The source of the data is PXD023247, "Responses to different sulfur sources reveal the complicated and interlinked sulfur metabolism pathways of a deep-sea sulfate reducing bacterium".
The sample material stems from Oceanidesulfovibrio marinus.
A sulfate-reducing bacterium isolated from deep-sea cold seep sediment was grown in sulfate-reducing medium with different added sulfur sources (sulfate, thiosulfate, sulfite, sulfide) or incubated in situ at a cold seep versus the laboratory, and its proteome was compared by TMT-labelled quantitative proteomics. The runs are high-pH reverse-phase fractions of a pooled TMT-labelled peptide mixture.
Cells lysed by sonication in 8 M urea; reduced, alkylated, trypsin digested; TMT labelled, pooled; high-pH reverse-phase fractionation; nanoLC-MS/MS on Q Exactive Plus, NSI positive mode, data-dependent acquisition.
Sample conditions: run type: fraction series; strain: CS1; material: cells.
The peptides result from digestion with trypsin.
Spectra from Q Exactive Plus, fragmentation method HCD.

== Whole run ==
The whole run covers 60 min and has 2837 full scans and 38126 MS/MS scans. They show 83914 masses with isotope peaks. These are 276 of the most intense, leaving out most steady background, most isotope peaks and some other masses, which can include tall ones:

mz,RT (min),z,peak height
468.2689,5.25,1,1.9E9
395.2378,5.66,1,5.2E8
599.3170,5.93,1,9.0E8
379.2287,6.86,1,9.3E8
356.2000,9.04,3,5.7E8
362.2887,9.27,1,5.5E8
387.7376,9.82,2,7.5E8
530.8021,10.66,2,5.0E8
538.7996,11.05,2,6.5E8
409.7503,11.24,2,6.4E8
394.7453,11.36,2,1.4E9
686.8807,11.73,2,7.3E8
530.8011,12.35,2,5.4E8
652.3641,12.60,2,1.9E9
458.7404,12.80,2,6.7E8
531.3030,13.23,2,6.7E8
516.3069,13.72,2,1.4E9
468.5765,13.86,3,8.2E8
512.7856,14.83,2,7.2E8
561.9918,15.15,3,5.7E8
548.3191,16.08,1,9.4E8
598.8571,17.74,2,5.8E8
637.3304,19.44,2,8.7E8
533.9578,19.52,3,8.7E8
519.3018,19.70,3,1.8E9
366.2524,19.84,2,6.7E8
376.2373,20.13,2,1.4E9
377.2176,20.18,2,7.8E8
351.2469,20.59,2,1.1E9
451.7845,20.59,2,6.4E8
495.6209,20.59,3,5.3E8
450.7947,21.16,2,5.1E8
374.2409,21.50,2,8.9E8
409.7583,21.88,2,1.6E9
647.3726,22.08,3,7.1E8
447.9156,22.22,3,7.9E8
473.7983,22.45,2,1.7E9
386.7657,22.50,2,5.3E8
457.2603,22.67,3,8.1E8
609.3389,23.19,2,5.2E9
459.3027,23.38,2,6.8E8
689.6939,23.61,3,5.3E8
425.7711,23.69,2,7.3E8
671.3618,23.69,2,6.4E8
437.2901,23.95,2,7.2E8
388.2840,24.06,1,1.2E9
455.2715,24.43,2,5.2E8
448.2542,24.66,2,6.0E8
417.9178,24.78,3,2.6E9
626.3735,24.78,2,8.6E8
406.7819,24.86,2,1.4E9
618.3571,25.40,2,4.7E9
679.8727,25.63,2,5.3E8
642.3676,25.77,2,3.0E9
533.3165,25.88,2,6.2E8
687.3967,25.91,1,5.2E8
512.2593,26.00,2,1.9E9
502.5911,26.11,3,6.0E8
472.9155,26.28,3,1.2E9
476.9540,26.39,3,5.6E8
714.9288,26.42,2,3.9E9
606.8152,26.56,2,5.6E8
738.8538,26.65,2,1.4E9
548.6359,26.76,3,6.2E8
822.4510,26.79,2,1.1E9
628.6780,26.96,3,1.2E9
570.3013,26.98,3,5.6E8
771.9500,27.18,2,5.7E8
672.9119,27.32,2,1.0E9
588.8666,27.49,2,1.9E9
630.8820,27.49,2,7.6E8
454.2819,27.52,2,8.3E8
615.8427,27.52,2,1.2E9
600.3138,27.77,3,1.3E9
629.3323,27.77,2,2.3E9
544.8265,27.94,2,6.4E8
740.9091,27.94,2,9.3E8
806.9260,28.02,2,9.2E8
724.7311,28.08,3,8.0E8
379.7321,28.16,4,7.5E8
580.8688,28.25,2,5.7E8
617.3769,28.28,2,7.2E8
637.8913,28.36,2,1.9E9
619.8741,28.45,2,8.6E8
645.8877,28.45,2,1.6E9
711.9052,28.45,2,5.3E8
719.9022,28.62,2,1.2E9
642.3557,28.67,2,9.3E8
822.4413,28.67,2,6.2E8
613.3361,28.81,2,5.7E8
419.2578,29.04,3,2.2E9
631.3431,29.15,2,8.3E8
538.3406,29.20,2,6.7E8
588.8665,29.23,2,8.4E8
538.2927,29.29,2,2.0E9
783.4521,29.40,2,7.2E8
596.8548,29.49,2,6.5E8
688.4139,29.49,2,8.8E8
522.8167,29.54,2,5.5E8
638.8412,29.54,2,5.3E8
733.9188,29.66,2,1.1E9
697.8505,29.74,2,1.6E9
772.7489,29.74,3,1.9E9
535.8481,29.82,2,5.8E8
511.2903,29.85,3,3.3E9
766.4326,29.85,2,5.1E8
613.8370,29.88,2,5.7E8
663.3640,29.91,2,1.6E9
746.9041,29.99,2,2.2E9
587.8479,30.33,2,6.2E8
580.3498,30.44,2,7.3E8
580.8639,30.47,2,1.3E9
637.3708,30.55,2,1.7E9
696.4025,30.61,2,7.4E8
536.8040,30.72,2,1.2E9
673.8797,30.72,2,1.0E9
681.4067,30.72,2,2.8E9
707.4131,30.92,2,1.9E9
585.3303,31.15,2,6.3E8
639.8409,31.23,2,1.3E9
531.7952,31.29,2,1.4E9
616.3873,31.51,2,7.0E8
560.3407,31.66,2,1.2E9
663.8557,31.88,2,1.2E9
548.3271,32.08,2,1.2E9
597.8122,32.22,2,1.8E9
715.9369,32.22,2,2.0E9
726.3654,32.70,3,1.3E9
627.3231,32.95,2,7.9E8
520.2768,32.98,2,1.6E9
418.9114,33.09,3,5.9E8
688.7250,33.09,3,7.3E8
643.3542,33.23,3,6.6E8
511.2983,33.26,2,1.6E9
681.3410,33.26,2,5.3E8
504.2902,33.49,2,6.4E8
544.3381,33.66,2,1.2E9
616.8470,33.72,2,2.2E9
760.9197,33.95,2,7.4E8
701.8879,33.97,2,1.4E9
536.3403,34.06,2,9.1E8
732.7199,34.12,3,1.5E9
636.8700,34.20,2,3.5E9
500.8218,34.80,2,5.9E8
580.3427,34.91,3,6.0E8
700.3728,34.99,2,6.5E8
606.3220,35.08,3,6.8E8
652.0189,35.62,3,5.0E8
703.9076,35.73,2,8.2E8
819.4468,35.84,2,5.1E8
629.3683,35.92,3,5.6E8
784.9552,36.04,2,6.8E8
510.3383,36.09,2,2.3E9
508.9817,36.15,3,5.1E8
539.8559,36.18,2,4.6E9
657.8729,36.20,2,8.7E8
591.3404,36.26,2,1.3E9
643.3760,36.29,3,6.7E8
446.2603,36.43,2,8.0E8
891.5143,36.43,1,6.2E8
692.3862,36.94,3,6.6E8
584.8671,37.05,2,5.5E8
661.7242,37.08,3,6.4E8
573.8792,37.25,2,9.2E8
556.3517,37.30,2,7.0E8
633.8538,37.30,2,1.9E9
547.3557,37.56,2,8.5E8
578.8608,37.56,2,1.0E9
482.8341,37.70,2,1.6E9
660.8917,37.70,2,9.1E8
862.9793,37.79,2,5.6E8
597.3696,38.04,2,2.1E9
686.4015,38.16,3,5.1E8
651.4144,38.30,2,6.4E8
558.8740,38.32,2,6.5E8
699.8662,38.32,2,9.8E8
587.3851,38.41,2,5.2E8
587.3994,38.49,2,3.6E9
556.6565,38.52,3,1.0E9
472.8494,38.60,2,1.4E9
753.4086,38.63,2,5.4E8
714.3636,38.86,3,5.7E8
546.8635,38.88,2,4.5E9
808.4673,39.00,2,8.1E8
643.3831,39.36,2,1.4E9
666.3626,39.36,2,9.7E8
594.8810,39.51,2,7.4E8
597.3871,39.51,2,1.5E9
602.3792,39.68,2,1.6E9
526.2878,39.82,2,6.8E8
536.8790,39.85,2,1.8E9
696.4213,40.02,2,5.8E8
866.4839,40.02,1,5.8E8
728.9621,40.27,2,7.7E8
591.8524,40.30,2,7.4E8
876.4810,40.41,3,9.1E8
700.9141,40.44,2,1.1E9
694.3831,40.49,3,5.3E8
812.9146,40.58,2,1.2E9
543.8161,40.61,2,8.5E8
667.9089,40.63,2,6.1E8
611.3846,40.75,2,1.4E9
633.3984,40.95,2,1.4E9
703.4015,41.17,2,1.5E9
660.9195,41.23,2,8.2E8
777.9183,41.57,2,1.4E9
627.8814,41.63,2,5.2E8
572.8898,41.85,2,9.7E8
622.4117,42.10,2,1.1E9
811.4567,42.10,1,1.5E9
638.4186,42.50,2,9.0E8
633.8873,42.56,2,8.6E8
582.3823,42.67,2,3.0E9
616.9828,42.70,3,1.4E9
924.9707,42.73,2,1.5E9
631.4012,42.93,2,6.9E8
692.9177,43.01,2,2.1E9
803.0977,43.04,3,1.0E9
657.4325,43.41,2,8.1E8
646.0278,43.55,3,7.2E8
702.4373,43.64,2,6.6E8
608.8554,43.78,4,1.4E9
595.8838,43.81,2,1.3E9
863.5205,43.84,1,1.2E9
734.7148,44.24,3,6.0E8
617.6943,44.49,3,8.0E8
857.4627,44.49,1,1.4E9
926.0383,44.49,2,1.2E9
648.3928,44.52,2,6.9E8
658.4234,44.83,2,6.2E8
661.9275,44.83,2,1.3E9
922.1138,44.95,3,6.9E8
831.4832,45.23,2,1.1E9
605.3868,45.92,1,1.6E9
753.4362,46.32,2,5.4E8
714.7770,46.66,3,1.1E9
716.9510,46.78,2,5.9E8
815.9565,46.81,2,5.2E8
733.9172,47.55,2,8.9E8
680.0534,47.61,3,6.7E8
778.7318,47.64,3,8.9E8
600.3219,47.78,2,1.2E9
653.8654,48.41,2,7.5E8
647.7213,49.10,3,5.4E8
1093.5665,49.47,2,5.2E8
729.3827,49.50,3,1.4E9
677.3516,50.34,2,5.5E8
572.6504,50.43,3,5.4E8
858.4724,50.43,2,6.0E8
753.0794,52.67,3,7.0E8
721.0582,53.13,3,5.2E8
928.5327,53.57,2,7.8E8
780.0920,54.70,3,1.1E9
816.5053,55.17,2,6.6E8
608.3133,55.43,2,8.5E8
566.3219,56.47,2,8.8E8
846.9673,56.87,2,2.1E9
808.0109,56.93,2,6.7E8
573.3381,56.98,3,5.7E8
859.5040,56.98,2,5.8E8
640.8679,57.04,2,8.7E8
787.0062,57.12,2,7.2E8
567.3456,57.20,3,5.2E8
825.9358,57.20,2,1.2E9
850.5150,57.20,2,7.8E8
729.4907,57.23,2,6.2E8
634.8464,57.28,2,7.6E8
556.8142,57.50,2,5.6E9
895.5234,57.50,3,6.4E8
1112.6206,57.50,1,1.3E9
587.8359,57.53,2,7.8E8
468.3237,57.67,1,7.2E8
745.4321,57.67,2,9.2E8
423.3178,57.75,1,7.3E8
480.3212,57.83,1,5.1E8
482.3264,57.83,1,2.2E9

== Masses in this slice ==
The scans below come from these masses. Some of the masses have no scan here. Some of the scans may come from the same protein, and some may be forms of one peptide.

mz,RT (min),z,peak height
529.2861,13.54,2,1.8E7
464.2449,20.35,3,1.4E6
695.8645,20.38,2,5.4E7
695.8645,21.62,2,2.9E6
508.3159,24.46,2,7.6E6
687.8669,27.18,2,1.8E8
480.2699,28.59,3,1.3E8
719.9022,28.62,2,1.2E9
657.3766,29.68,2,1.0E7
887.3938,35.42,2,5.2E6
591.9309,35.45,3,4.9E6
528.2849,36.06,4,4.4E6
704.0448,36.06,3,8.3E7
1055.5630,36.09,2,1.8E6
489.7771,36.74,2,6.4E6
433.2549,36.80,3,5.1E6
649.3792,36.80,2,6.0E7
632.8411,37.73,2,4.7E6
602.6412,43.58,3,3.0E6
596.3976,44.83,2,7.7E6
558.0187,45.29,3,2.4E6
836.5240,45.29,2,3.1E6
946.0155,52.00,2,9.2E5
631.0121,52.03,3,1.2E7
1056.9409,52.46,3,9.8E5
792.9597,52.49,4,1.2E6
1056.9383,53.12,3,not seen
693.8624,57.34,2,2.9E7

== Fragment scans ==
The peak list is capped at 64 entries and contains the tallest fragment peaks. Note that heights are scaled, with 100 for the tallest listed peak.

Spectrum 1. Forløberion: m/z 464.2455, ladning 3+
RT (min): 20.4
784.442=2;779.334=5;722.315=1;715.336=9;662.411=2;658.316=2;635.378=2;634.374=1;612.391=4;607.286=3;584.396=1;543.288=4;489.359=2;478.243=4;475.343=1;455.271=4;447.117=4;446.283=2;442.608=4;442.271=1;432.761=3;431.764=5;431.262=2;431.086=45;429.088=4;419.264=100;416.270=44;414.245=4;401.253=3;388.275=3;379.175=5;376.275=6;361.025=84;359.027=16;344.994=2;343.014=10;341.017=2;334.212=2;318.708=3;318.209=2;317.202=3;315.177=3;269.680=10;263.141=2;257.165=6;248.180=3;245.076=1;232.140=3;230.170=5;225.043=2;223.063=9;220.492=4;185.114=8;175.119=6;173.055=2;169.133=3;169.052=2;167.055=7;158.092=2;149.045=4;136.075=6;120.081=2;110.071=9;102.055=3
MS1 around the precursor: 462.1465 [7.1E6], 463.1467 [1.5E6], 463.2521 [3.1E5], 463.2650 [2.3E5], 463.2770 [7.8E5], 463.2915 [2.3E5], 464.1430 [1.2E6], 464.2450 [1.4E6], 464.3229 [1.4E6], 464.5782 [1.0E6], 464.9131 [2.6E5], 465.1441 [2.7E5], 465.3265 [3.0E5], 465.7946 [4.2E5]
Fragment annotation:
175.119 → y1
232.140 → y2
379.175 → y3
478.243 → y4
607.286 → y5
722.315 → y6
779.334 → y7
317.202 → b1
416.270 → b2
612.391 → b4
784.442 → b6
158.092 → y1-NH3
315.177 → y3-CH4SO
414.245 → y4-CH4SO
543.288 → y5-CH4SO
658.316 → y6-CH4SO
715.336 → y7-CH4SO
388.275 → a2
584.396 → a4
102.055 → imm E
230.170 → whole tag
Top hit: [+229.1629]-SVPVGDEVM[+15.9949]GR, very strong, 99%

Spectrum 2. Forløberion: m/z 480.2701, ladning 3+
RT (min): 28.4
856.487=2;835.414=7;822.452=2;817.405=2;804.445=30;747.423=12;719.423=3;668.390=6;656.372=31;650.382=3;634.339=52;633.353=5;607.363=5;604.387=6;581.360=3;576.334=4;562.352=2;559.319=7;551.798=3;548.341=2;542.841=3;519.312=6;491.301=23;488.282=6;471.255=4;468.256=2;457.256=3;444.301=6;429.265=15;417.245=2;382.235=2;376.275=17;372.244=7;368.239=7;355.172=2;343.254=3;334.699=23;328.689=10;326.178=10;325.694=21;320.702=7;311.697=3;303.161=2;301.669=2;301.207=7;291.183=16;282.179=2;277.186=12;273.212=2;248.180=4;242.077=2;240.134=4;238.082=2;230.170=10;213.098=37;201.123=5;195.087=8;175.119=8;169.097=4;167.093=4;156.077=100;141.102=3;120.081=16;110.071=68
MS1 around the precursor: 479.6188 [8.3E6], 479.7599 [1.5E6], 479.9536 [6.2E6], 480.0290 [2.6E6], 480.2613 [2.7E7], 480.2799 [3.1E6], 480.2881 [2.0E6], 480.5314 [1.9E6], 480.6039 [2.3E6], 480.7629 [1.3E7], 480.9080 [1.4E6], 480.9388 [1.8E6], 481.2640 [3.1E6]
Fragment annotation:
376.275 → y1
491.301 → y2
604.387 → y3
301.207 → b1
429.265 → b2
576.334 → b3
633.353 → b4
835.414 → b6
817.405 → b6-H2O
273.212 → a1
548.341 → a3
120.081 → imm F
230.170 → whole tag
Top hit: [+229.1629]-AQFGSDLDK[+229.1629], very strong, 99%

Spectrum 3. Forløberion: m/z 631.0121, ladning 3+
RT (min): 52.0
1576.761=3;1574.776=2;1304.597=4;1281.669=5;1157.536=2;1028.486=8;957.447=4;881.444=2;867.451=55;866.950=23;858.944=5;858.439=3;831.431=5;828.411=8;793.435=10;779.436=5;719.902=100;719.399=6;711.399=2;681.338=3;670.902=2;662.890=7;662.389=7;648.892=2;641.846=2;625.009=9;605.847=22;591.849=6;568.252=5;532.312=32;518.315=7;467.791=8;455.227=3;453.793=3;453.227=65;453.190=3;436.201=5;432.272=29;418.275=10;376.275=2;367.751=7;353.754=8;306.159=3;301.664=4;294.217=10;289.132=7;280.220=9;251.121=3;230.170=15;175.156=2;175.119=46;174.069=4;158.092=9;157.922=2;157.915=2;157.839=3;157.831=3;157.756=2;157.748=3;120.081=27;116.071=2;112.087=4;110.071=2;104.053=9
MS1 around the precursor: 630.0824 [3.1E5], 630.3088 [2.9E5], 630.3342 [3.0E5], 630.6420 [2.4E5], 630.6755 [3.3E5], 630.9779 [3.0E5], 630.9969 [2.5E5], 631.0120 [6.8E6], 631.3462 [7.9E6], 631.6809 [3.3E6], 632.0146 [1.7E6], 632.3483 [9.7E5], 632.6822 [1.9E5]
Fragment annotation:
175.119 → y1
306.159 → y2
453.227 → y3
568.252 → y4
681.338 → y5
828.411 → y6
957.447 → y7
1028.486 → y8
1157.536 → y9
1304.597 → y10
294.217 → b1^2+
367.751 → b2^2+
432.272 → b3^2+
467.791 → b4^2+
532.312 → b5^2+
605.847 → b6^2+
662.389 → b7^2+
719.902 → b8^2+
793.435 → b9^2+
158.092 → y1-NH3
289.132 → y2-NH3
436.201 → y3-NH3
625.009 → precursor-H2O^3+
104.053 → imm M
112.087 → imm R-NH3
120.081 → imm F
230.170 → whole tag
662.890 → b7^2+ M+1
Top hit: [+229.1629]-K[+229.1629]FEAEFLDFMR, very strong, 99%

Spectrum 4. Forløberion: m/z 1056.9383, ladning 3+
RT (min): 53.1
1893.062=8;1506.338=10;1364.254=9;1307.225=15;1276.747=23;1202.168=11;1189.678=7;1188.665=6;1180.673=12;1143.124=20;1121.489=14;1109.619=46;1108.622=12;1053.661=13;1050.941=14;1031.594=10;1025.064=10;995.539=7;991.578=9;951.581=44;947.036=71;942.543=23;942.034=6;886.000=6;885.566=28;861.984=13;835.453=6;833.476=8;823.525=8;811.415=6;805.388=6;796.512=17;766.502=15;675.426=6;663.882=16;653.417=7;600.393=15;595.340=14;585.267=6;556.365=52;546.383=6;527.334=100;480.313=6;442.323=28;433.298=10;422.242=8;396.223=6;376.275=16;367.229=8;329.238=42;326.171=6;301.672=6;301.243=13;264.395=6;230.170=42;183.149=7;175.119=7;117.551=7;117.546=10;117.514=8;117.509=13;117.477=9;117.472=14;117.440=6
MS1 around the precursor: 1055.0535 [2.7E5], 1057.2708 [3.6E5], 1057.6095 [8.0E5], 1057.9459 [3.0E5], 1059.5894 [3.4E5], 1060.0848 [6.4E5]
Fragment annotation:
376.275 → y1
600.393 → y3
796.512 → y5
1053.661 → y7
527.334 → y7^2+
663.882 → y10^2+
833.476 → y13^2+
861.984 → y14^2+
1893.062 → y16
947.036 → y16^2+
1109.619 → y19^2+
1202.168 → y21^2+
1307.225 → y23^2+
1364.254 → y24^2+
329.238 → b1
442.323 → b2
556.365 → b3
653.417 → b4
766.502 → b5
823.525 → b6
951.581 → b7
1276.747 → b10
995.539 → y17-H2O^2+
301.243 → a1
1050.941 → precursor-H2O^3+
326.171 → int. PID
396.223 → int. PLGQ
230.170 → whole tag
Top hit: [+229.1629]-VINPLGQPIDGLGPIEASDTRPVE[-18.0106]LK[+229.1629], strong, 85%

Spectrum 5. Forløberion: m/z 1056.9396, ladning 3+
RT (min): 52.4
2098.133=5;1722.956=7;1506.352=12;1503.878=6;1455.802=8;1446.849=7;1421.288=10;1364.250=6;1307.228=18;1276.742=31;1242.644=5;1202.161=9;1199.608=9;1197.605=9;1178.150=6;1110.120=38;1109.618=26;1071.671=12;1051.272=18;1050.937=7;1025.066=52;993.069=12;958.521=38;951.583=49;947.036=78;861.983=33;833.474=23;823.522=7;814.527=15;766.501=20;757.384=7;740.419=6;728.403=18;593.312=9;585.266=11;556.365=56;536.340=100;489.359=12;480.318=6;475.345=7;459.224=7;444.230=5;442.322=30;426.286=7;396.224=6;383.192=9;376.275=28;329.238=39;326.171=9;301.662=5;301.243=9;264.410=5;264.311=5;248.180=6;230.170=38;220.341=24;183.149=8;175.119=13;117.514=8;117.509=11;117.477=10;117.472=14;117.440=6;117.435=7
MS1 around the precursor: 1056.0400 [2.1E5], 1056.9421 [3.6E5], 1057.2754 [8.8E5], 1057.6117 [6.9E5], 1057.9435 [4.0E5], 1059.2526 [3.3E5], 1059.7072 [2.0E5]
Fragment annotation:
376.275 → y1
489.359 → y2
814.527 → y5
1071.671 → y7
536.340 → y7^2+
1455.802 → y11
728.403 → y11^2+
833.474 → y13^2+
1722.956 → y14
861.983 → y14^2+
947.036 → y16^2+
1109.618 → y19^2+
1202.161 → y21^2+
1307.228 → y23^2+
1364.250 → y24^2+
329.238 → b1
442.322 → b2
556.365 → b3
766.501 → b5
823.522 → b6
951.583 → b7
1276.742 → b10
1446.849 → b12
1503.878 → b13
2098.133 → b19
1178.150 → b21^2+
301.243 → a1
1050.937 → precursor-H2O^3+
1051.272 → precursor-NH3^3+
326.171 → int. PID
383.192 → int. PIDG
396.224 → int. PLGQ
230.170 → whole tag
1110.120 → y19^2+ M+1
Top hit: [+229.1629]-VINPLGQPIDGLGPIEAS[-18.0106]DTRPVELK[+229.1629], very weak, 35%; else [+229.1629]-VINPLGQPIDGLGPIEASD[-18.0106]TRPVELK[+229.1629], very weak, 30%; else [+229.1629]-VINPLGQPIDGLGPIE[-18.0106]ASDTRPVELK[+229.1629], very weak, 20%

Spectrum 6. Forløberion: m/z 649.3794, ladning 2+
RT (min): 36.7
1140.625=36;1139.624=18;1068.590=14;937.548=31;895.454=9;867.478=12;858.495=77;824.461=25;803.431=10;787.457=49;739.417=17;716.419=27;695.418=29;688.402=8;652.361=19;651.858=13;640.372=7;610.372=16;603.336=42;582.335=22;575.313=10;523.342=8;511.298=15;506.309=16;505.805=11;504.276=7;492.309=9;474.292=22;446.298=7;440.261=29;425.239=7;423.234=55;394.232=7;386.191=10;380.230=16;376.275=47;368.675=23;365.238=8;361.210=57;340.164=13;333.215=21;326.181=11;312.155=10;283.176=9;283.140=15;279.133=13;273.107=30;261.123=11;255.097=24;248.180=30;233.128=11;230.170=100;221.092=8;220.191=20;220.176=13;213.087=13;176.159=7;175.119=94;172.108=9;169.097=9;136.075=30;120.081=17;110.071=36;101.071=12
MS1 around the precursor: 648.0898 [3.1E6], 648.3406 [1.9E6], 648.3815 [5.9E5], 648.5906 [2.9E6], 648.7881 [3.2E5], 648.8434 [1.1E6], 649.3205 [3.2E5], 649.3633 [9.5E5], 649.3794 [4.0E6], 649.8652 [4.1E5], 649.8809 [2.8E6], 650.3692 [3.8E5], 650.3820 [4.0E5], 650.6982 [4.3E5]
Fragment annotation:
175.119 → y1
440.261 → y4
511.298 → y5
582.335 → y6
695.418 → y7
824.461 → y8
937.548 → y9
361.210 → b1
474.292 → b2
603.336 → b3
716.419 → b4
787.457 → b5
858.495 → b6
326.181 → y3-NH3
423.234 → y4-NH3
333.215 → a1
446.298 → a2
640.372 → precursor-H2O^2+
169.097 → int. AP
230.170 → whole tag
Top hit: [+229.1629]-MIEIAAPPAR, very strong, 99%

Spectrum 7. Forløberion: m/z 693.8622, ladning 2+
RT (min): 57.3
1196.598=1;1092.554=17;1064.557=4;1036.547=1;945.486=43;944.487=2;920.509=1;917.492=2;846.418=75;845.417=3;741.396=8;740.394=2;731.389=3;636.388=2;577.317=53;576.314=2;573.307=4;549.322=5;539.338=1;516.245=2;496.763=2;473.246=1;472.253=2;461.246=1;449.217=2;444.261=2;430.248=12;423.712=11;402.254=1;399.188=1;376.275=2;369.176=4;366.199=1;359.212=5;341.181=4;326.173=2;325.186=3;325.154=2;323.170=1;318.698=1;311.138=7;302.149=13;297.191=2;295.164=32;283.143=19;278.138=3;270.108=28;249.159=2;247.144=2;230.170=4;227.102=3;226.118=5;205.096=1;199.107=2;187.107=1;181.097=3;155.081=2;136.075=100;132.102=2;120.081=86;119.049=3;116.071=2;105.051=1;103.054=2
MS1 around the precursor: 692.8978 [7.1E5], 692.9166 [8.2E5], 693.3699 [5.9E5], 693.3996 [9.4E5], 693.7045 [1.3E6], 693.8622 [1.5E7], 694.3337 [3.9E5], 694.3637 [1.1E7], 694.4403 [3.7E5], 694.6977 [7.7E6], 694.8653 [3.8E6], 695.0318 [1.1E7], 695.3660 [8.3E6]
Fragment annotation:
132.102 → y1
295.164 → y2
359.212 → b1
430.248 → b2
577.317 → b3
731.389 → b5
846.418 → b6
945.486 → b7
1092.554 → b8
402.254 → a2
549.322 → a3
917.492 → a7
1064.557 → a8
155.081 → int. PG
247.144 → int. VF
270.108 → int. PGD
283.143 → int. FY-CO
302.149 → int. FPG
311.138 → int. FY
369.176 → int. PGDV
516.245 → int. PGDVF
120.081 → imm F
136.075 → imm Y
230.170 → whole tag
Top hit: [+229.1629]-EAFPGDVFYL, very strong, 99%

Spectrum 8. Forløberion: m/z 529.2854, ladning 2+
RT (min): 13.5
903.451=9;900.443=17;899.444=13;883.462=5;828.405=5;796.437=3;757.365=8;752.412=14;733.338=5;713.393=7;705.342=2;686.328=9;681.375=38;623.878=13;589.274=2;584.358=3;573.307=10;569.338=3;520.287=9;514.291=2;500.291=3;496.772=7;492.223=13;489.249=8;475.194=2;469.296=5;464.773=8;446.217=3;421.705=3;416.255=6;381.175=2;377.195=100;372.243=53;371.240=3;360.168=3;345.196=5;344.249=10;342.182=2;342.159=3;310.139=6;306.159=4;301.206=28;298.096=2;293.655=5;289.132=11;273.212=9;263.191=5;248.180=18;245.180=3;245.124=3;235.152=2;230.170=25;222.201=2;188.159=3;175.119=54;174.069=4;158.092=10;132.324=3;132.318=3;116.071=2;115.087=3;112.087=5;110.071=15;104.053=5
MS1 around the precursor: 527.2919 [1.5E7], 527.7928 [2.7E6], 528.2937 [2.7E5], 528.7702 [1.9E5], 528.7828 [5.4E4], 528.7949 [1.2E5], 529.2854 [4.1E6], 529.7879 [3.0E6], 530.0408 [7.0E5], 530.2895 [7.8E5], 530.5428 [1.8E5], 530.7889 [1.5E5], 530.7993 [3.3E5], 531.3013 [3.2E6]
Fragment annotation: no assignments
Top hit: no confident match

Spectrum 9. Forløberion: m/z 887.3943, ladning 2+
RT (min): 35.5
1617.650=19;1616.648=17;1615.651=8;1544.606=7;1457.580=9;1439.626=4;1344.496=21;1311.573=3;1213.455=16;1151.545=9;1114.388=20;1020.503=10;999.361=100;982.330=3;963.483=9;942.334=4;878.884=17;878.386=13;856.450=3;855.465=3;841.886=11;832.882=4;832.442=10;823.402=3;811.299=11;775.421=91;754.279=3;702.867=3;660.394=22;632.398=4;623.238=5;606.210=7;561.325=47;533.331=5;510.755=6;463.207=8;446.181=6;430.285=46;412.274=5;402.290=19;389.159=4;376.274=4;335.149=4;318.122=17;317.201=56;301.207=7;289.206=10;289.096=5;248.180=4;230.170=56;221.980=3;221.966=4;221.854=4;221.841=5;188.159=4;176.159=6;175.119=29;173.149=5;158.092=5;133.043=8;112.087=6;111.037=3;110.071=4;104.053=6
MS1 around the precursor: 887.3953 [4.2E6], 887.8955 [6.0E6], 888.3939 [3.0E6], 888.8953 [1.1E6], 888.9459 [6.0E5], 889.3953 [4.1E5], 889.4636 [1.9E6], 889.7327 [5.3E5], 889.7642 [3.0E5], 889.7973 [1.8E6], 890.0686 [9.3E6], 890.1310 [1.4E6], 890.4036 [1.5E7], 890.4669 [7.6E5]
Fragment annotation:
175.119 → y1
335.149 → y2
463.207 → y4
623.238 → y5
754.279 → y6
811.299 → y7
942.334 → y8
999.361 → y9
1114.388 → y10
1213.455 → y11
1344.496 → y12
1457.580 → y13
317.201 → b1
430.285 → b2
561.325 → b3
660.394 → b4
775.421 → b5
832.442 → b6
963.483 → b7
1020.503 → b8
1151.545 → b9
1311.573 → b10
1439.626 → b12
158.092 → y1-NH3
318.122 → y2-NH3
389.159 → y3-NH3
446.181 → y4-NH3
606.210 → y5-NH3
982.330 → y9-NH3
412.274 → b2-H2O
289.206 → a1
402.290 → a2
533.331 → a3
632.398 → a4
878.386 → precursor-H2O^2+
878.884 → precursor-NH3^2+
289.096 → int. C[+57.0215]GA
104.053 → imm M
112.087 → imm R-NH3
133.043 → imm C(cam)
230.170 → whole tag
Top hit: [+229.1629]-SIMVDGMGMC[+57.0215]GAC[+57.0215]R, very strong, 99%

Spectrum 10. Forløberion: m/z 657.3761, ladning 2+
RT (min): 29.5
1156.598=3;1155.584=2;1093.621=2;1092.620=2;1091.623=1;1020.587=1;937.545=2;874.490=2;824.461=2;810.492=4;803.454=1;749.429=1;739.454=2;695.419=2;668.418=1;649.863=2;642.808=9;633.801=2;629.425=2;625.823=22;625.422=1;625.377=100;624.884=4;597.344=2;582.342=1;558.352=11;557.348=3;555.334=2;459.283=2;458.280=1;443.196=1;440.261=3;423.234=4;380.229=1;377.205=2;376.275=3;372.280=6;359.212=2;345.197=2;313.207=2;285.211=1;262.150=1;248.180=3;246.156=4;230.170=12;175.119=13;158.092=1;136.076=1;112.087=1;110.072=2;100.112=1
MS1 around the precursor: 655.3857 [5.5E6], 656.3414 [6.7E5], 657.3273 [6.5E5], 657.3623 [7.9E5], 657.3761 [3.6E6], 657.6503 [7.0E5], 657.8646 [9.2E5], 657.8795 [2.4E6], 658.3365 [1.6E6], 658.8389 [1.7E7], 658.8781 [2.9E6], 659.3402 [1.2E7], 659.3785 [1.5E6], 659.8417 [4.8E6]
Compared with scan 6, this peptide measures about 15.99 Da heavier. Recurring here: scan 6's y1, y4, y7, y8 and y9. Shifted by that mass: that scan's b1 to 377.205, b5 to 803.454, b6 to 874.490.
Fragment annotation:
175.119 → y1
246.156 → y2
440.261 → y4
695.419 → y7
824.461 → y8
937.545 → y9
377.205 → b1
803.454 → b5
874.490 → b6
158.092 → y1-NH3
423.234 → y4-NH3
555.334 → b3-CH4SO
668.418 → b4-CH4SO
739.454 → b5-CH4SO
810.492 → b6-CH4SO
625.377 → precursor-CH4SO^2+
112.087 → imm R-NH3
230.170 → whole tag
Top hit: [+229.1629]-M[+15.9949]IEIAAPPAR, strong, 90%

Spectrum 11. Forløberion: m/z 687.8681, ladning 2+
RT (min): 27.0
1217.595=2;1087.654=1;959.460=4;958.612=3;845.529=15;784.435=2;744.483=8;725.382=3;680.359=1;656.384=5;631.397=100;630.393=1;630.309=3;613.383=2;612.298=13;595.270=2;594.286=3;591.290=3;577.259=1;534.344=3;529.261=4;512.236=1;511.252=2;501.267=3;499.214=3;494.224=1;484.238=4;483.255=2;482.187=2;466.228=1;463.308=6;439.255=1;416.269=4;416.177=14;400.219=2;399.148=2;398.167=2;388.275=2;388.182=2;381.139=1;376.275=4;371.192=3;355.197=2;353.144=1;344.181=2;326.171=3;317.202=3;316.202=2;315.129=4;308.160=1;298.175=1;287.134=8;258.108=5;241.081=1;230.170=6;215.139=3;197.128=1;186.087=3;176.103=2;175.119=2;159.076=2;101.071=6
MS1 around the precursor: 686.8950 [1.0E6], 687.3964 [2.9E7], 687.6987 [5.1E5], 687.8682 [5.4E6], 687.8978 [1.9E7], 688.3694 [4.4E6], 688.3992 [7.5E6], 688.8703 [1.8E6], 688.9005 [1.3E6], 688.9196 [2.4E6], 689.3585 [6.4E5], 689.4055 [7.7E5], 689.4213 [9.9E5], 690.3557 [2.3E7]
Fragment annotation:
175.119 → y1
591.290 → y5
959.460 → y9
317.202 → b1
416.269 → b2
784.435 → b6
388.275 → a2
230.170 → whole tag
Top hit: [+229.1629]-SVPVGDEVMGR, weak, 40%

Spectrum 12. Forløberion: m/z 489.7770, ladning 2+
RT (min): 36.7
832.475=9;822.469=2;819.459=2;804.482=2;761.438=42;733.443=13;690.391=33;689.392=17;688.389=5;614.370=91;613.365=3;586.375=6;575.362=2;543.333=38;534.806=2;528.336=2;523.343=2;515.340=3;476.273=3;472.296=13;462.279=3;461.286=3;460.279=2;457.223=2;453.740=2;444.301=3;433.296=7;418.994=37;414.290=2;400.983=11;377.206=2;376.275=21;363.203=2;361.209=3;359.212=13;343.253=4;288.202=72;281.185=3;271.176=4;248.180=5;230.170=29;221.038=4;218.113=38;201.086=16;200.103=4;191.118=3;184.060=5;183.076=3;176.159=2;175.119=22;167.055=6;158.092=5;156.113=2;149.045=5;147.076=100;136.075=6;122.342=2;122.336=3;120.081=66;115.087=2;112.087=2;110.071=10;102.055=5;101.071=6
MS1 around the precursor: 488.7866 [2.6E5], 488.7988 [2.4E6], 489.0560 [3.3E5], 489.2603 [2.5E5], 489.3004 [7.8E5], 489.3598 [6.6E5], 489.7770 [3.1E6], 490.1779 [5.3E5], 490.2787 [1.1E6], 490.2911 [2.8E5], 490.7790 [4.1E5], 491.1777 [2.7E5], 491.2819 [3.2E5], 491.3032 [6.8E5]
Fragment annotation:
147.076 → y1
218.113 → y2
359.212 → b1
472.296 → b2
543.333 → b3
614.370 → b4
761.438 → b5
832.475 → b6
200.103 → y2-H2O
201.086 → y2-NH3
444.301 → a2
515.340 → a3
586.375 → a4
733.443 → a5
804.482 → a6
101.071 → imm Q
102.055 → imm E
120.081 → imm F
230.170 → whole tag
Top hit: [+229.1629]-ELAAFAQ, strong, 95%

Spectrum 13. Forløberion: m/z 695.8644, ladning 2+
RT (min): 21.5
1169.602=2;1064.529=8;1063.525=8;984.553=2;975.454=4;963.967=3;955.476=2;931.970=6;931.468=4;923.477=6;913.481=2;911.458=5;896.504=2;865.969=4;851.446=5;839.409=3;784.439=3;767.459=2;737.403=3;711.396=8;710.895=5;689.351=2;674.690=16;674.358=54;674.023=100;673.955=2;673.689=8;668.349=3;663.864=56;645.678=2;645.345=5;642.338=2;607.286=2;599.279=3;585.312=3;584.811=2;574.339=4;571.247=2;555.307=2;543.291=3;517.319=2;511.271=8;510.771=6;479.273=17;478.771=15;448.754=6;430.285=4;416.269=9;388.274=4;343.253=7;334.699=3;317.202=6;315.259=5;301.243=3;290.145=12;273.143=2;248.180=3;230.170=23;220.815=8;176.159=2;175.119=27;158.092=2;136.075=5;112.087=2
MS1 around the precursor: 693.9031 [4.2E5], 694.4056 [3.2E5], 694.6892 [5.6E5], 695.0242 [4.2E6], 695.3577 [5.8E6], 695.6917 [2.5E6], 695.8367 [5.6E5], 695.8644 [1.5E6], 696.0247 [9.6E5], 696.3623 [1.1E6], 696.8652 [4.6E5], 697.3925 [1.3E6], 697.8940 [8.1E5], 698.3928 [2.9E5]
Same neutral mass as scan 1, at another charge. Recurring here: scan 1's b1, b2, b6, y1 and y5.
Fragment annotation:
175.119 → y1
607.286 → y5
975.454 → y9
317.202 → b1
416.269 → b2
784.439 → b6
913.481 → b7
158.092 → y1-NH3
543.291 → y5-CH4SO
911.458 → y9-CH4SO
388.274 → a2
663.864 → precursor-CH4SO^2+
112.087 → imm R-NH3
230.170 → whole tag
Top hit: [+229.1629]-SVPVGDEVM[+15.9949]GR, weak, 60%

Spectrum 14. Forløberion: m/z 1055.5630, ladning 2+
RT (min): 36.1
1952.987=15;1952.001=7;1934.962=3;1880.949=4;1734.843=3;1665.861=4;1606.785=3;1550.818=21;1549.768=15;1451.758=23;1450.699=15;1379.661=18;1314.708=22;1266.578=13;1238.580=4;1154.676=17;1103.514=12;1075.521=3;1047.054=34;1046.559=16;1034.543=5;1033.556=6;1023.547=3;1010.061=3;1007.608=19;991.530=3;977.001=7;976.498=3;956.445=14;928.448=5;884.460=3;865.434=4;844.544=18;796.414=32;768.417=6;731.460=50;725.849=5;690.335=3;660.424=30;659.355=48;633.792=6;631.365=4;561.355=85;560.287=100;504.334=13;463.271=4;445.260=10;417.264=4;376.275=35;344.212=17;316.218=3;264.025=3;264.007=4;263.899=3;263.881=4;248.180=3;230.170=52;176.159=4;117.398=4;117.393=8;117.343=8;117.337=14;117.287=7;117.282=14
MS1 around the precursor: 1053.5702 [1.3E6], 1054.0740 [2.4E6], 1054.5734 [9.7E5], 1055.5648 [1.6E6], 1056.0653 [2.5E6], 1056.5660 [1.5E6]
Fragment annotation:
376.275 → y1
504.334 → y2
561.355 → y3
660.424 → y4
731.460 → y5
844.544 → y6
1007.608 → y7
1154.676 → y8
1314.708 → y9
1451.758 → y10
1665.861 → y12
344.212 → b1
445.260 → b2
560.287 → b3
659.355 → b4
796.414 → b5
956.445 → b6
1103.514 → b7
1266.578 → b8
633.792 → b8^2+
1379.661 → b9
690.335 → b9^2+
1450.699 → b10
725.849 → b10^2+
1549.768 → b11
1606.785 → b12
1734.843 → b13
316.218 → a1
417.264 → a2
631.365 → a4
768.417 → a5
928.448 → a6
1075.521 → a7
1238.580 → a8
1046.559 → precursor-H2O^2+
1047.054 → precursor-NH3^2+
230.170 → whole tag
Top hit: [+229.1629]-NTDVHC[+57.0215]FYIAVGQK[+229.1629], very strong, 99%

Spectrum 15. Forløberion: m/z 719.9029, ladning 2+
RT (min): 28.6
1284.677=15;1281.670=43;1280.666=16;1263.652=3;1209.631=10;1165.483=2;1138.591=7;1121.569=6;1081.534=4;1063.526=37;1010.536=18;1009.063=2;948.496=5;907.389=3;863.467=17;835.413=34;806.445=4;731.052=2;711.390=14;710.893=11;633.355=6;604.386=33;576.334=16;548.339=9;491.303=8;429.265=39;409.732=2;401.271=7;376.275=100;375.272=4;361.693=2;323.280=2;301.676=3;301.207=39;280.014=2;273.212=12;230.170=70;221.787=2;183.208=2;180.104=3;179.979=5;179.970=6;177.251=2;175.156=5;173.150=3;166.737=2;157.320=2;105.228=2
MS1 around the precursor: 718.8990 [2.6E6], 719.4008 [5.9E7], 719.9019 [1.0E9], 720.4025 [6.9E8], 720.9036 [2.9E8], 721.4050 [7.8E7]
The same neutral mass as scan 2, at another charge and at about the same time. Shared peaks include scan 2's b1, b2, b3, b4, b6, y1, y2 and y3.
Fragment annotation:
376.275 → y1
491.303 → y2
604.386 → y3
806.445 → y5
863.467 → y6
1010.536 → y7
1138.591 → y8
301.207 → b1
429.265 → b2
576.334 → b3
633.355 → b4
835.413 → b6
948.496 → b7
1063.526 → b8
1121.569 → y8-NH3
273.212 → a1
401.271 → a2
548.339 → a3
710.893 → precursor-H2O^2+
711.390 → precursor-NH3^2+
230.170 → whole tag
Top hit: [+229.1629]-AQFGSDLDK[+229.1629], very strong, 99%

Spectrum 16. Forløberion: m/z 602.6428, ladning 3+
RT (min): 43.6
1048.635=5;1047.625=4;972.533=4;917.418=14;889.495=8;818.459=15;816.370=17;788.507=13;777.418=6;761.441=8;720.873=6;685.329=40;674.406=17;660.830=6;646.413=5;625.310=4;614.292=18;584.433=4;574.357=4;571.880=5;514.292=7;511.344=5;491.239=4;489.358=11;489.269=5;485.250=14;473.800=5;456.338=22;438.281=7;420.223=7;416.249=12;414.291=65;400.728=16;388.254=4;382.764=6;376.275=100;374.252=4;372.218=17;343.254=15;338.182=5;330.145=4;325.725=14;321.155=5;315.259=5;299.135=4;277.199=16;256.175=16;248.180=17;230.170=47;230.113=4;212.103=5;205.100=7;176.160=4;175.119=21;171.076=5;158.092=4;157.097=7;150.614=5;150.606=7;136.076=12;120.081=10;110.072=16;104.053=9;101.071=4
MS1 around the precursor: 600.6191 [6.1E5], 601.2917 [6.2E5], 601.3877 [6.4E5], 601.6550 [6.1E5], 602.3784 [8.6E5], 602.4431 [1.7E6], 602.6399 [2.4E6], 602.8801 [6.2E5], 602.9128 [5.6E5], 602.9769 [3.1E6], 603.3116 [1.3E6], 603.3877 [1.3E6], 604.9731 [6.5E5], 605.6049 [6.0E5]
Fragment annotation:
175.119 → y1
338.182 → y2
485.250 → y3
614.292 → y4
685.329 → y5
816.370 → y6
917.418 → y7
343.254 → b1
414.291 → b2
511.344 → b3
674.406 → b4
761.441 → b5
818.459 → b6
889.495 → b7
158.092 → y1-NH3
321.155 → y2-NH3
299.135 → y4-NH3^2+
972.533 → b8-H2O
315.259 → a1
646.413 → a4
212.103 → int. GAT-H2O
230.113 → int. GAT
104.053 → imm M
120.081 → imm F
136.076 → imm Y
230.170 → whole tag
Top hit: [+229.1629]-IAPYSGATMAEFYR, very strong, 99%

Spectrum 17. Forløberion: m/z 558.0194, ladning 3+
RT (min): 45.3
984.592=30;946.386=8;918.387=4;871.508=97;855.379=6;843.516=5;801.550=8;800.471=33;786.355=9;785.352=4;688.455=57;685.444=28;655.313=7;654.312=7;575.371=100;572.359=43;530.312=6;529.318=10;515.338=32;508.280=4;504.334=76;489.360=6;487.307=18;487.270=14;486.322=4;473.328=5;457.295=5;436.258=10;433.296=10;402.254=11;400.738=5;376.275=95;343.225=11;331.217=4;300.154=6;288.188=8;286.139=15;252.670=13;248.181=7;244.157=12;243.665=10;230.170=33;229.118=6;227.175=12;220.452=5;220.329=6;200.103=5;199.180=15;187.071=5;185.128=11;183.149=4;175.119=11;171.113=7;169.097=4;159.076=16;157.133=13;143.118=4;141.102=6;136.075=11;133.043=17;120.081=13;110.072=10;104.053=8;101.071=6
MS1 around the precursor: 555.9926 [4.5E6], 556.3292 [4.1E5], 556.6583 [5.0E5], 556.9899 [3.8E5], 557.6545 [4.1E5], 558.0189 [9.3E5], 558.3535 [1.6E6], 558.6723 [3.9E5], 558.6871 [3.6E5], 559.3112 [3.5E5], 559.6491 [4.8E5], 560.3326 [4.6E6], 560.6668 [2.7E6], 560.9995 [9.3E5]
Fragment annotation:
376.275 → y1
504.334 → y2
252.670 → y2^2+
575.371 → y3
288.188 → y3^2+
688.455 → y4
331.217 → b1
402.254 → b2
515.338 → b3
572.359 → b4
685.444 → b5
800.471 → b6
871.508 → b7
984.592 → b8
486.322 → y2-H2O
487.307 → y2-NH3
244.157 → y2-NH3^2+
843.516 → a7
143.118 → int. IG-CO
157.133 → int. AI-CO
159.076 → int. DA-CO
171.113 → int. IG
185.128 → int. AI
187.071 → int. DA
199.180 → int. IL-CO
200.103 → int. AQ
227.175 → int. IL
229.118 → int. LD
286.139 → int. GLD
300.154 → int. LDA
101.071 → imm Q
230.170 → whole tag
Top hit: [+229.1629]-TAIGLDAILAQK[+229.1629], very strong, 99%

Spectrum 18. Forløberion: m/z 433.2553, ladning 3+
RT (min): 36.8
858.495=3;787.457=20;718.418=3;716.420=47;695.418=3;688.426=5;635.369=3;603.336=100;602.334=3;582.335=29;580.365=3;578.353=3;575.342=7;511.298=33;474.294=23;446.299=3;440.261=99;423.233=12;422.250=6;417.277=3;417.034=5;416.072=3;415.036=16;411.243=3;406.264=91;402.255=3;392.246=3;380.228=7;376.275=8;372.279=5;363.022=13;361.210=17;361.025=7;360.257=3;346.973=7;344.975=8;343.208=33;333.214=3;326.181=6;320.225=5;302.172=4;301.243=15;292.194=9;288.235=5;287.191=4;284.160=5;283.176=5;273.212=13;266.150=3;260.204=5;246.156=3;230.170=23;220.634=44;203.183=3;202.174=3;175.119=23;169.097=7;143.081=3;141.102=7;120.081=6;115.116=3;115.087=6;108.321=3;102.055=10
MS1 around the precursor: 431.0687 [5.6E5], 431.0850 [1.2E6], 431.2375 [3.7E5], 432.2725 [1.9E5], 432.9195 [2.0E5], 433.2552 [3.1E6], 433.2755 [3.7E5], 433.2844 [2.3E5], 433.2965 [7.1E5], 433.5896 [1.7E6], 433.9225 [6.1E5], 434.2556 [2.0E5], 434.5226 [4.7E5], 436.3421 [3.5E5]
Same neutral mass as scan 6, at another charge and at about the same time. Recurring here: that scan's b4, b5, b6, y1, y4, y5, y6 and y7.
Fragment annotation:
175.119 → y1
246.156 → y2
343.208 → y3
440.261 → y4
220.634 → y4^2+
511.298 → y5
582.335 → y6
695.418 → y7
361.210 → b1
474.294 → b2
603.336 → b3
716.420 → b4
787.457 → b5
858.495 → b6
326.181 → y3-NH3
422.250 → y4-H2O
423.233 → y4-NH3
333.214 → a1
446.299 → a2
575.342 → a3
688.426 → a4
115.087 → int. AA-CO
141.102 → int. AP-CO
143.081 → int. AA
169.097 → int. AP
266.150 → int. APP
102.055 → imm E
230.170 → whole tag
Top hit: [+229.1629]-MIEIAAPPAR, very strong, 99%

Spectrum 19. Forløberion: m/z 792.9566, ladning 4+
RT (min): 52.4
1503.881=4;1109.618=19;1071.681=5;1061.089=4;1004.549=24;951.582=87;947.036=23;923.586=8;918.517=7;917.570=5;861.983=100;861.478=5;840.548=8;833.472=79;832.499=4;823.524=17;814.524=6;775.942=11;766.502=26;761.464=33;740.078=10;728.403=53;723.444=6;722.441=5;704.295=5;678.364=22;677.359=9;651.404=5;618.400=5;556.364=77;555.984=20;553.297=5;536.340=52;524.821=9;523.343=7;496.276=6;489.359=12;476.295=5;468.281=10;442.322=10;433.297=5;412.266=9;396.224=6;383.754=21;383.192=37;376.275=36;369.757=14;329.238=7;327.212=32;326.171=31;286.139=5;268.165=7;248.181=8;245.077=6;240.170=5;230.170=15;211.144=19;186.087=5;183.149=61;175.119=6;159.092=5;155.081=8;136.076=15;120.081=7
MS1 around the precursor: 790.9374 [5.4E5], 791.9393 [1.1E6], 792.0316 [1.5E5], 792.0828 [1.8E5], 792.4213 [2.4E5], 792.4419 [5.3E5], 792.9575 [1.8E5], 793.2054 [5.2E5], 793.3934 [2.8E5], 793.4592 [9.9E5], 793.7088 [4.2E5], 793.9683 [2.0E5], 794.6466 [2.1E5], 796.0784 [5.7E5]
Fragment annotation:
376.275 → y1
489.359 → y2
618.400 → y3
814.524 → y5
1071.681 → y7
536.340 → y7^2+
728.403 → y11^2+
833.472 → y13^2+
555.984 → y13^3+
861.983 → y14^2+
918.517 → y15^2+
947.036 → y16^2+
1004.549 → y17^2+
1061.089 → y18^2+
1109.618 → y19^2+
740.078 → y19^3+
329.238 → b1
442.322 → b2
556.364 → b3
766.502 → b5
823.524 → b6
951.582 → b7
1503.881 → b13
775.942 → y12-H2O^2+
923.586 → a7
155.081 → int. GP
183.149 → int. PL-CO
186.087 → int. GQ
211.144 → int. PL
268.165 → int. PLG
286.139 → int. IDG
326.171 → int. PID
383.192 → int. PIDG
396.224 → int. PLGQ
496.276 → int. PIDGL
553.297 → int. PIDGLG
230.170 → whole tag
Top hit: [+229.1629]-VINPLGQPIDGLGPIEAS[-18.0106]DTRPVELK[+229.1629], very weak, 35%; else [+229.1629]-VINPLGQPIDGLGPIEASD[-18.0106]TRPVELK[+229.1629], very weak, 30%; else [+229.1629]-VINPLGQPIDGLGPIE[-18.0106]ASDTRPVELK[+229.1629], very weak, 20%

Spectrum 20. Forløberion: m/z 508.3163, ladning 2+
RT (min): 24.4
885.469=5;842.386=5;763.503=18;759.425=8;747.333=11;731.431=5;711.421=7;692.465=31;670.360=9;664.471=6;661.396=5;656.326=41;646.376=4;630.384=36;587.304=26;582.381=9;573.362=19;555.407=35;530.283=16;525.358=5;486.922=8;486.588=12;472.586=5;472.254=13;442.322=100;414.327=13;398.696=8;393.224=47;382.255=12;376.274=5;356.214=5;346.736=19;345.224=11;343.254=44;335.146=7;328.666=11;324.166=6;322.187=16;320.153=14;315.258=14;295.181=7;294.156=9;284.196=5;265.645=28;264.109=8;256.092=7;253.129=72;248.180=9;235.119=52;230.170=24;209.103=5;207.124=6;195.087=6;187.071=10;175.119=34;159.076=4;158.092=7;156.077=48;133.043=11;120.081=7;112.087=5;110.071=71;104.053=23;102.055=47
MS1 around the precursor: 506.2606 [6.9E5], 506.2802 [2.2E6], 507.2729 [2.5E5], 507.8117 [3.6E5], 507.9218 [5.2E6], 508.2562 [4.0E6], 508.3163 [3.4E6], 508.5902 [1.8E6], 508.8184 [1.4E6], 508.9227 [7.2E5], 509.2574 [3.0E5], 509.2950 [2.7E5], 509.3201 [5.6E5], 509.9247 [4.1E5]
Fragment annotation:
156.077 → y1
253.129 → y2
324.166 → y3
343.254 → b1
442.322 → b2
555.407 → b3
692.465 → b4
346.736 → b4^2+
763.503 → b5
382.255 → b5^2+
235.119 → y2-H2O
315.258 → a1
414.327 → a2
664.471 → a4
209.103 → int. HA
322.187 → int. IHA
110.071 → imm H
230.170 → whole tag
Top hit: [+229.1629]-LVIHAPH, very strong, 98%

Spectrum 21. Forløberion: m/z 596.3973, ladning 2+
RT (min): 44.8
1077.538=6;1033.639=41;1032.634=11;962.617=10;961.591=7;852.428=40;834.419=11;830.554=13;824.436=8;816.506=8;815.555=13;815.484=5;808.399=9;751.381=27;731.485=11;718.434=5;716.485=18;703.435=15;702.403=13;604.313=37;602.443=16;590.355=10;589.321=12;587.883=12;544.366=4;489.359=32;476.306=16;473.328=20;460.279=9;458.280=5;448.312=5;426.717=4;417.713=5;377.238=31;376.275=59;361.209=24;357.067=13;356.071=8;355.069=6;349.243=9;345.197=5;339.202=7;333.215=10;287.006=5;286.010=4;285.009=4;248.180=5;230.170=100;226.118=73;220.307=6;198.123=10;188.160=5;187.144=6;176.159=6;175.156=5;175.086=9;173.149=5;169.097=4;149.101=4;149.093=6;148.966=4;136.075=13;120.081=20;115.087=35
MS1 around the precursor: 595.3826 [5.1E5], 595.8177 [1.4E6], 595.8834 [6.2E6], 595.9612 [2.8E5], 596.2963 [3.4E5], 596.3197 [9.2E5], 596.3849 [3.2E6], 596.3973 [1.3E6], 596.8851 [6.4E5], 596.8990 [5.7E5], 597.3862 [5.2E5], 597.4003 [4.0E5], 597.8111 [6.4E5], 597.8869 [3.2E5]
Fragment annotation: no assignments
Top hit: unknown

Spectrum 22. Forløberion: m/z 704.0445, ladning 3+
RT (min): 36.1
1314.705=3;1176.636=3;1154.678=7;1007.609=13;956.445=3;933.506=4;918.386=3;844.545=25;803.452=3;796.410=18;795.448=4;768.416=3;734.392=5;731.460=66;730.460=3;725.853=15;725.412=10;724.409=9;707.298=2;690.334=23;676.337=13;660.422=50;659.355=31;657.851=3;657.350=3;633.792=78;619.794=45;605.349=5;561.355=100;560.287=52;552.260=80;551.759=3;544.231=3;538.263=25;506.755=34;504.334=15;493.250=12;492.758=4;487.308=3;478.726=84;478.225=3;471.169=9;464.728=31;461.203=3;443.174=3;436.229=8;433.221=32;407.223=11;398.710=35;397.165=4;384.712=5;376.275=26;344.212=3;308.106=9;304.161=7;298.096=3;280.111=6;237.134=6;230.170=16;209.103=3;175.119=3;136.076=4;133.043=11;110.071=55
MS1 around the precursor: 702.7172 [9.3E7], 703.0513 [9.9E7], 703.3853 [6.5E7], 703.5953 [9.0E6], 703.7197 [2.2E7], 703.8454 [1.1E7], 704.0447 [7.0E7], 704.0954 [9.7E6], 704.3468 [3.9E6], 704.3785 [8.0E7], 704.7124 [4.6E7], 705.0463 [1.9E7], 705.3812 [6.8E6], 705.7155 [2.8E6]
Same neutral mass as scan 14, at another charge and at about the same time. Shared peaks include scan 14's y2, y3, y4, y5, y6, y7, y8 and y9.
Fragment annotation:
376.275 → y1
504.334 → y2
561.355 → y3
660.422 → y4
731.460 → y5
844.545 → y6
1007.609 → y7
1154.678 → y8
1314.705 → y9
657.851 → y9^2+
344.212 → b1
560.287 → b3
659.355 → b4
796.410 → b5
398.710 → b5^2+
956.445 → b6
478.726 → b6^2+
552.260 → b7^2+
633.792 → b8^2+
690.334 → b9^2+
725.853 → b10^2+
487.308 → y2-NH3
768.416 → a5
237.134 → int. VH
280.111 → int. C[+57.0215]F-CO
298.096 → int. HC[+57.0215]
308.106 → int. C[+57.0215]F
397.165 → int. VHC[+57.0215]
471.169 → int. C[+57.0215]FY
544.231 → int. VHC[+57.0215]F
110.071 → imm H
133.043 → imm C(cam)
136.076 → imm Y
230.170 → whole tag
Top hit: [+229.1629]-NTDVHC[+57.0215]FYIAVGQK[+229.1629], very strong, 99%

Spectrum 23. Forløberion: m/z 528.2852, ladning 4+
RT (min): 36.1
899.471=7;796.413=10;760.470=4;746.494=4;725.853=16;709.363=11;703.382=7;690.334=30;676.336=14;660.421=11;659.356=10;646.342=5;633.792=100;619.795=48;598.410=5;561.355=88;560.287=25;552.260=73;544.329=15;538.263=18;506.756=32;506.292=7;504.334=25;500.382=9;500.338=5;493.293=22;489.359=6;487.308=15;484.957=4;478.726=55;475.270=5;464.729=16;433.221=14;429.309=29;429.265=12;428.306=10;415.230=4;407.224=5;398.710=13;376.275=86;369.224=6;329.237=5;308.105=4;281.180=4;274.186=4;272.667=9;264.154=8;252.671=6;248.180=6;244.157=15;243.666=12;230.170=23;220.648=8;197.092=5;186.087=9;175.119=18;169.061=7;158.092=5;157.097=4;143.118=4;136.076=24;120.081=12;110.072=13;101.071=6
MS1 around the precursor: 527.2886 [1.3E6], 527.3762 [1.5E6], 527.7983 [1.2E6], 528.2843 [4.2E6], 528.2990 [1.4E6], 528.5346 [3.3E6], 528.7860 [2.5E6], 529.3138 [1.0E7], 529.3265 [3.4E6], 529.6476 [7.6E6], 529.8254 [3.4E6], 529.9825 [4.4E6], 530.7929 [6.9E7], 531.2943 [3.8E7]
Same neutral mass as scan 22, in a different charge state and at about the same time. Shared peaks include scan 22's b7^2+, b8^2+, b9^2+, b10^2+, y1, y2, y3 and y4.
Fragment annotation:
376.275 → y1
504.334 → y2
252.671 → y2^2+
561.355 → y3
281.180 → y3^2+
660.421 → y4
560.287 → b3
659.356 → b4
796.413 → b5
398.710 → b5^2+
478.726 → b6^2+
552.260 → b7^2+
633.792 → b8^2+
690.334 → b9^2+
725.853 → b10^2+
487.308 → y2-NH3
244.157 → y2-NH3^2+
544.329 → y3-NH3
272.667 → y3-NH3^2+
157.097 → int. VG
158.092 → int. GQ-CO
186.087 → int. GQ
308.105 → int. C[+57.0215]F
101.071 → imm Q
110.072 → imm H
120.081 → imm F
136.076 → imm Y
230.170 → whole tag
Top hit: [+229.1629]-NTDVHC[+57.0215]FYIAVGQK[+229.1629], very strong, 99%

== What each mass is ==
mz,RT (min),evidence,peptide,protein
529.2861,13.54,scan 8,unknown,-
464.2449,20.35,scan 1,[+229.1629]-SVPVGDEVM[+15.9949]GR,atpA
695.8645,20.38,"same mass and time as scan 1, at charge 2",[+229.1629]-SVPVGDEVM[+15.9949]GR,atpA
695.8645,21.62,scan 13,[+229.1629]-SVPVGDEVM[+15.9949]GR (uncertain),"atpA, if the peptide is right"
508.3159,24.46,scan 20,[+229.1629]-LVIHAPH,Sulfide/dihydroorotate dehydrogenase-like FAD/NAD-binding protein (A0A6P1ZEJ7)
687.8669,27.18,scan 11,[+229.1629]-SVPVGDEVMGR (only a guess),"atpA, if the peptide is right"
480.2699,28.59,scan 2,[+229.1629]-AQFGSDLDK[+229.1629],atpA
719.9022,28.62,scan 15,[+229.1629]-AQFGSDLDK[+229.1629],atpA
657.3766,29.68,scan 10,[+229.1629]-M[+15.9949]IEIAAPPAR,Sulfide/dihydroorotate dehydrogenase-like FAD/NAD-binding protein (A0A6P1ZEJ7)
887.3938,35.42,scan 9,[+229.1629]-SIMVDGMGMC[+57.0215]GAC[+57.0215]R,Sulfide/dihydroorotate dehydrogenase-like FAD/NAD-binding protein (A0A6P1ZEJ7)
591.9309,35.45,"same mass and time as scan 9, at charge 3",[+229.1629]-SIMVDGMGMC[+57.0215]GAC[+57.0215]R,Sulfide/dihydroorotate dehydrogenase-like FAD/NAD-binding protein (A0A6P1ZEJ7)
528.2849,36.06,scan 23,[+229.1629]-NTDVHC[+57.0215]FYIAVGQK[+229.1629],atpA
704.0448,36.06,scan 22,[+229.1629]-NTDVHC[+57.0215]FYIAVGQK[+229.1629],atpA
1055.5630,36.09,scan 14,[+229.1629]-NTDVHC[+57.0215]FYIAVGQK[+229.1629],atpA
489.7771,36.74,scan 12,[+229.1629]-ELAAFAQ,atpA
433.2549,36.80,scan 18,[+229.1629]-MIEIAAPPAR,Sulfide/dihydroorotate dehydrogenase-like FAD/NAD-binding protein (A0A6P1ZEJ7)
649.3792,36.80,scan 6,[+229.1629]-MIEIAAPPAR,Sulfide/dihydroorotate dehydrogenase-like FAD/NAD-binding protein (A0A6P1ZEJ7)
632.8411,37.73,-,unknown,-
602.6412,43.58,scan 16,[+229.1629]-IAPYSGATMAEFYR,atpA
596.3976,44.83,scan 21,unknown,-
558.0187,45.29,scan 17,[+229.1629]-TAIGLDAILAQK[+229.1629],atpA
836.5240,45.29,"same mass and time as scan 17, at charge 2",[+229.1629]-TAIGLDAILAQK[+229.1629],atpA
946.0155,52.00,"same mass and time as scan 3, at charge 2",[+229.1629]-K[+229.1629]FEAEFLDFMR,atpA
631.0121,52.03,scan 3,[+229.1629]-K[+229.1629]FEAEFLDFMR,atpA
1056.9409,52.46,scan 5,[+229.1629]-VINPLGQPIDGLGPIEAS[-18.0106]DTRPVELK[+229.1629] (site uncertain),atpA
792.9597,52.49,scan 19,[+229.1629]-VINPLGQPIDGLGPIEAS[-18.0106]DTRPVELK[+229.1629] (site uncertain),atpA
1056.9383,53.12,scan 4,[+229.1629]-VINPLGQPIDGLGPIEASDTRPVE[-18.0106]LK[+229.1629],atpA
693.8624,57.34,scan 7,[+229.1629]-EAFPGDVFYL,atpA

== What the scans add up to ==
- Scans 1, 2, 3, 4, 5, 7, 12, 14, 15, 16, 17, 19, 22 and 23: 9 peptides of ATP synthase subunit alpha (atpA, A0A6P1ZNI9). These scans cover residues 96-132, 176-201, 237-250, 284-293, 391-404 and 455-465 of its 502 residues. Scans 11 and 13 may belong here too.
- Scans 6, 9, 10, 18 and 20: 3 peptides of Sulfide/dihydroorotate dehydrogenase-like FAD/NAD-binding protein (DQK91_19930, A0A6P1ZEJ7). These scans cover residues 1-10, 25-31 and 221-234 of its 285 residues.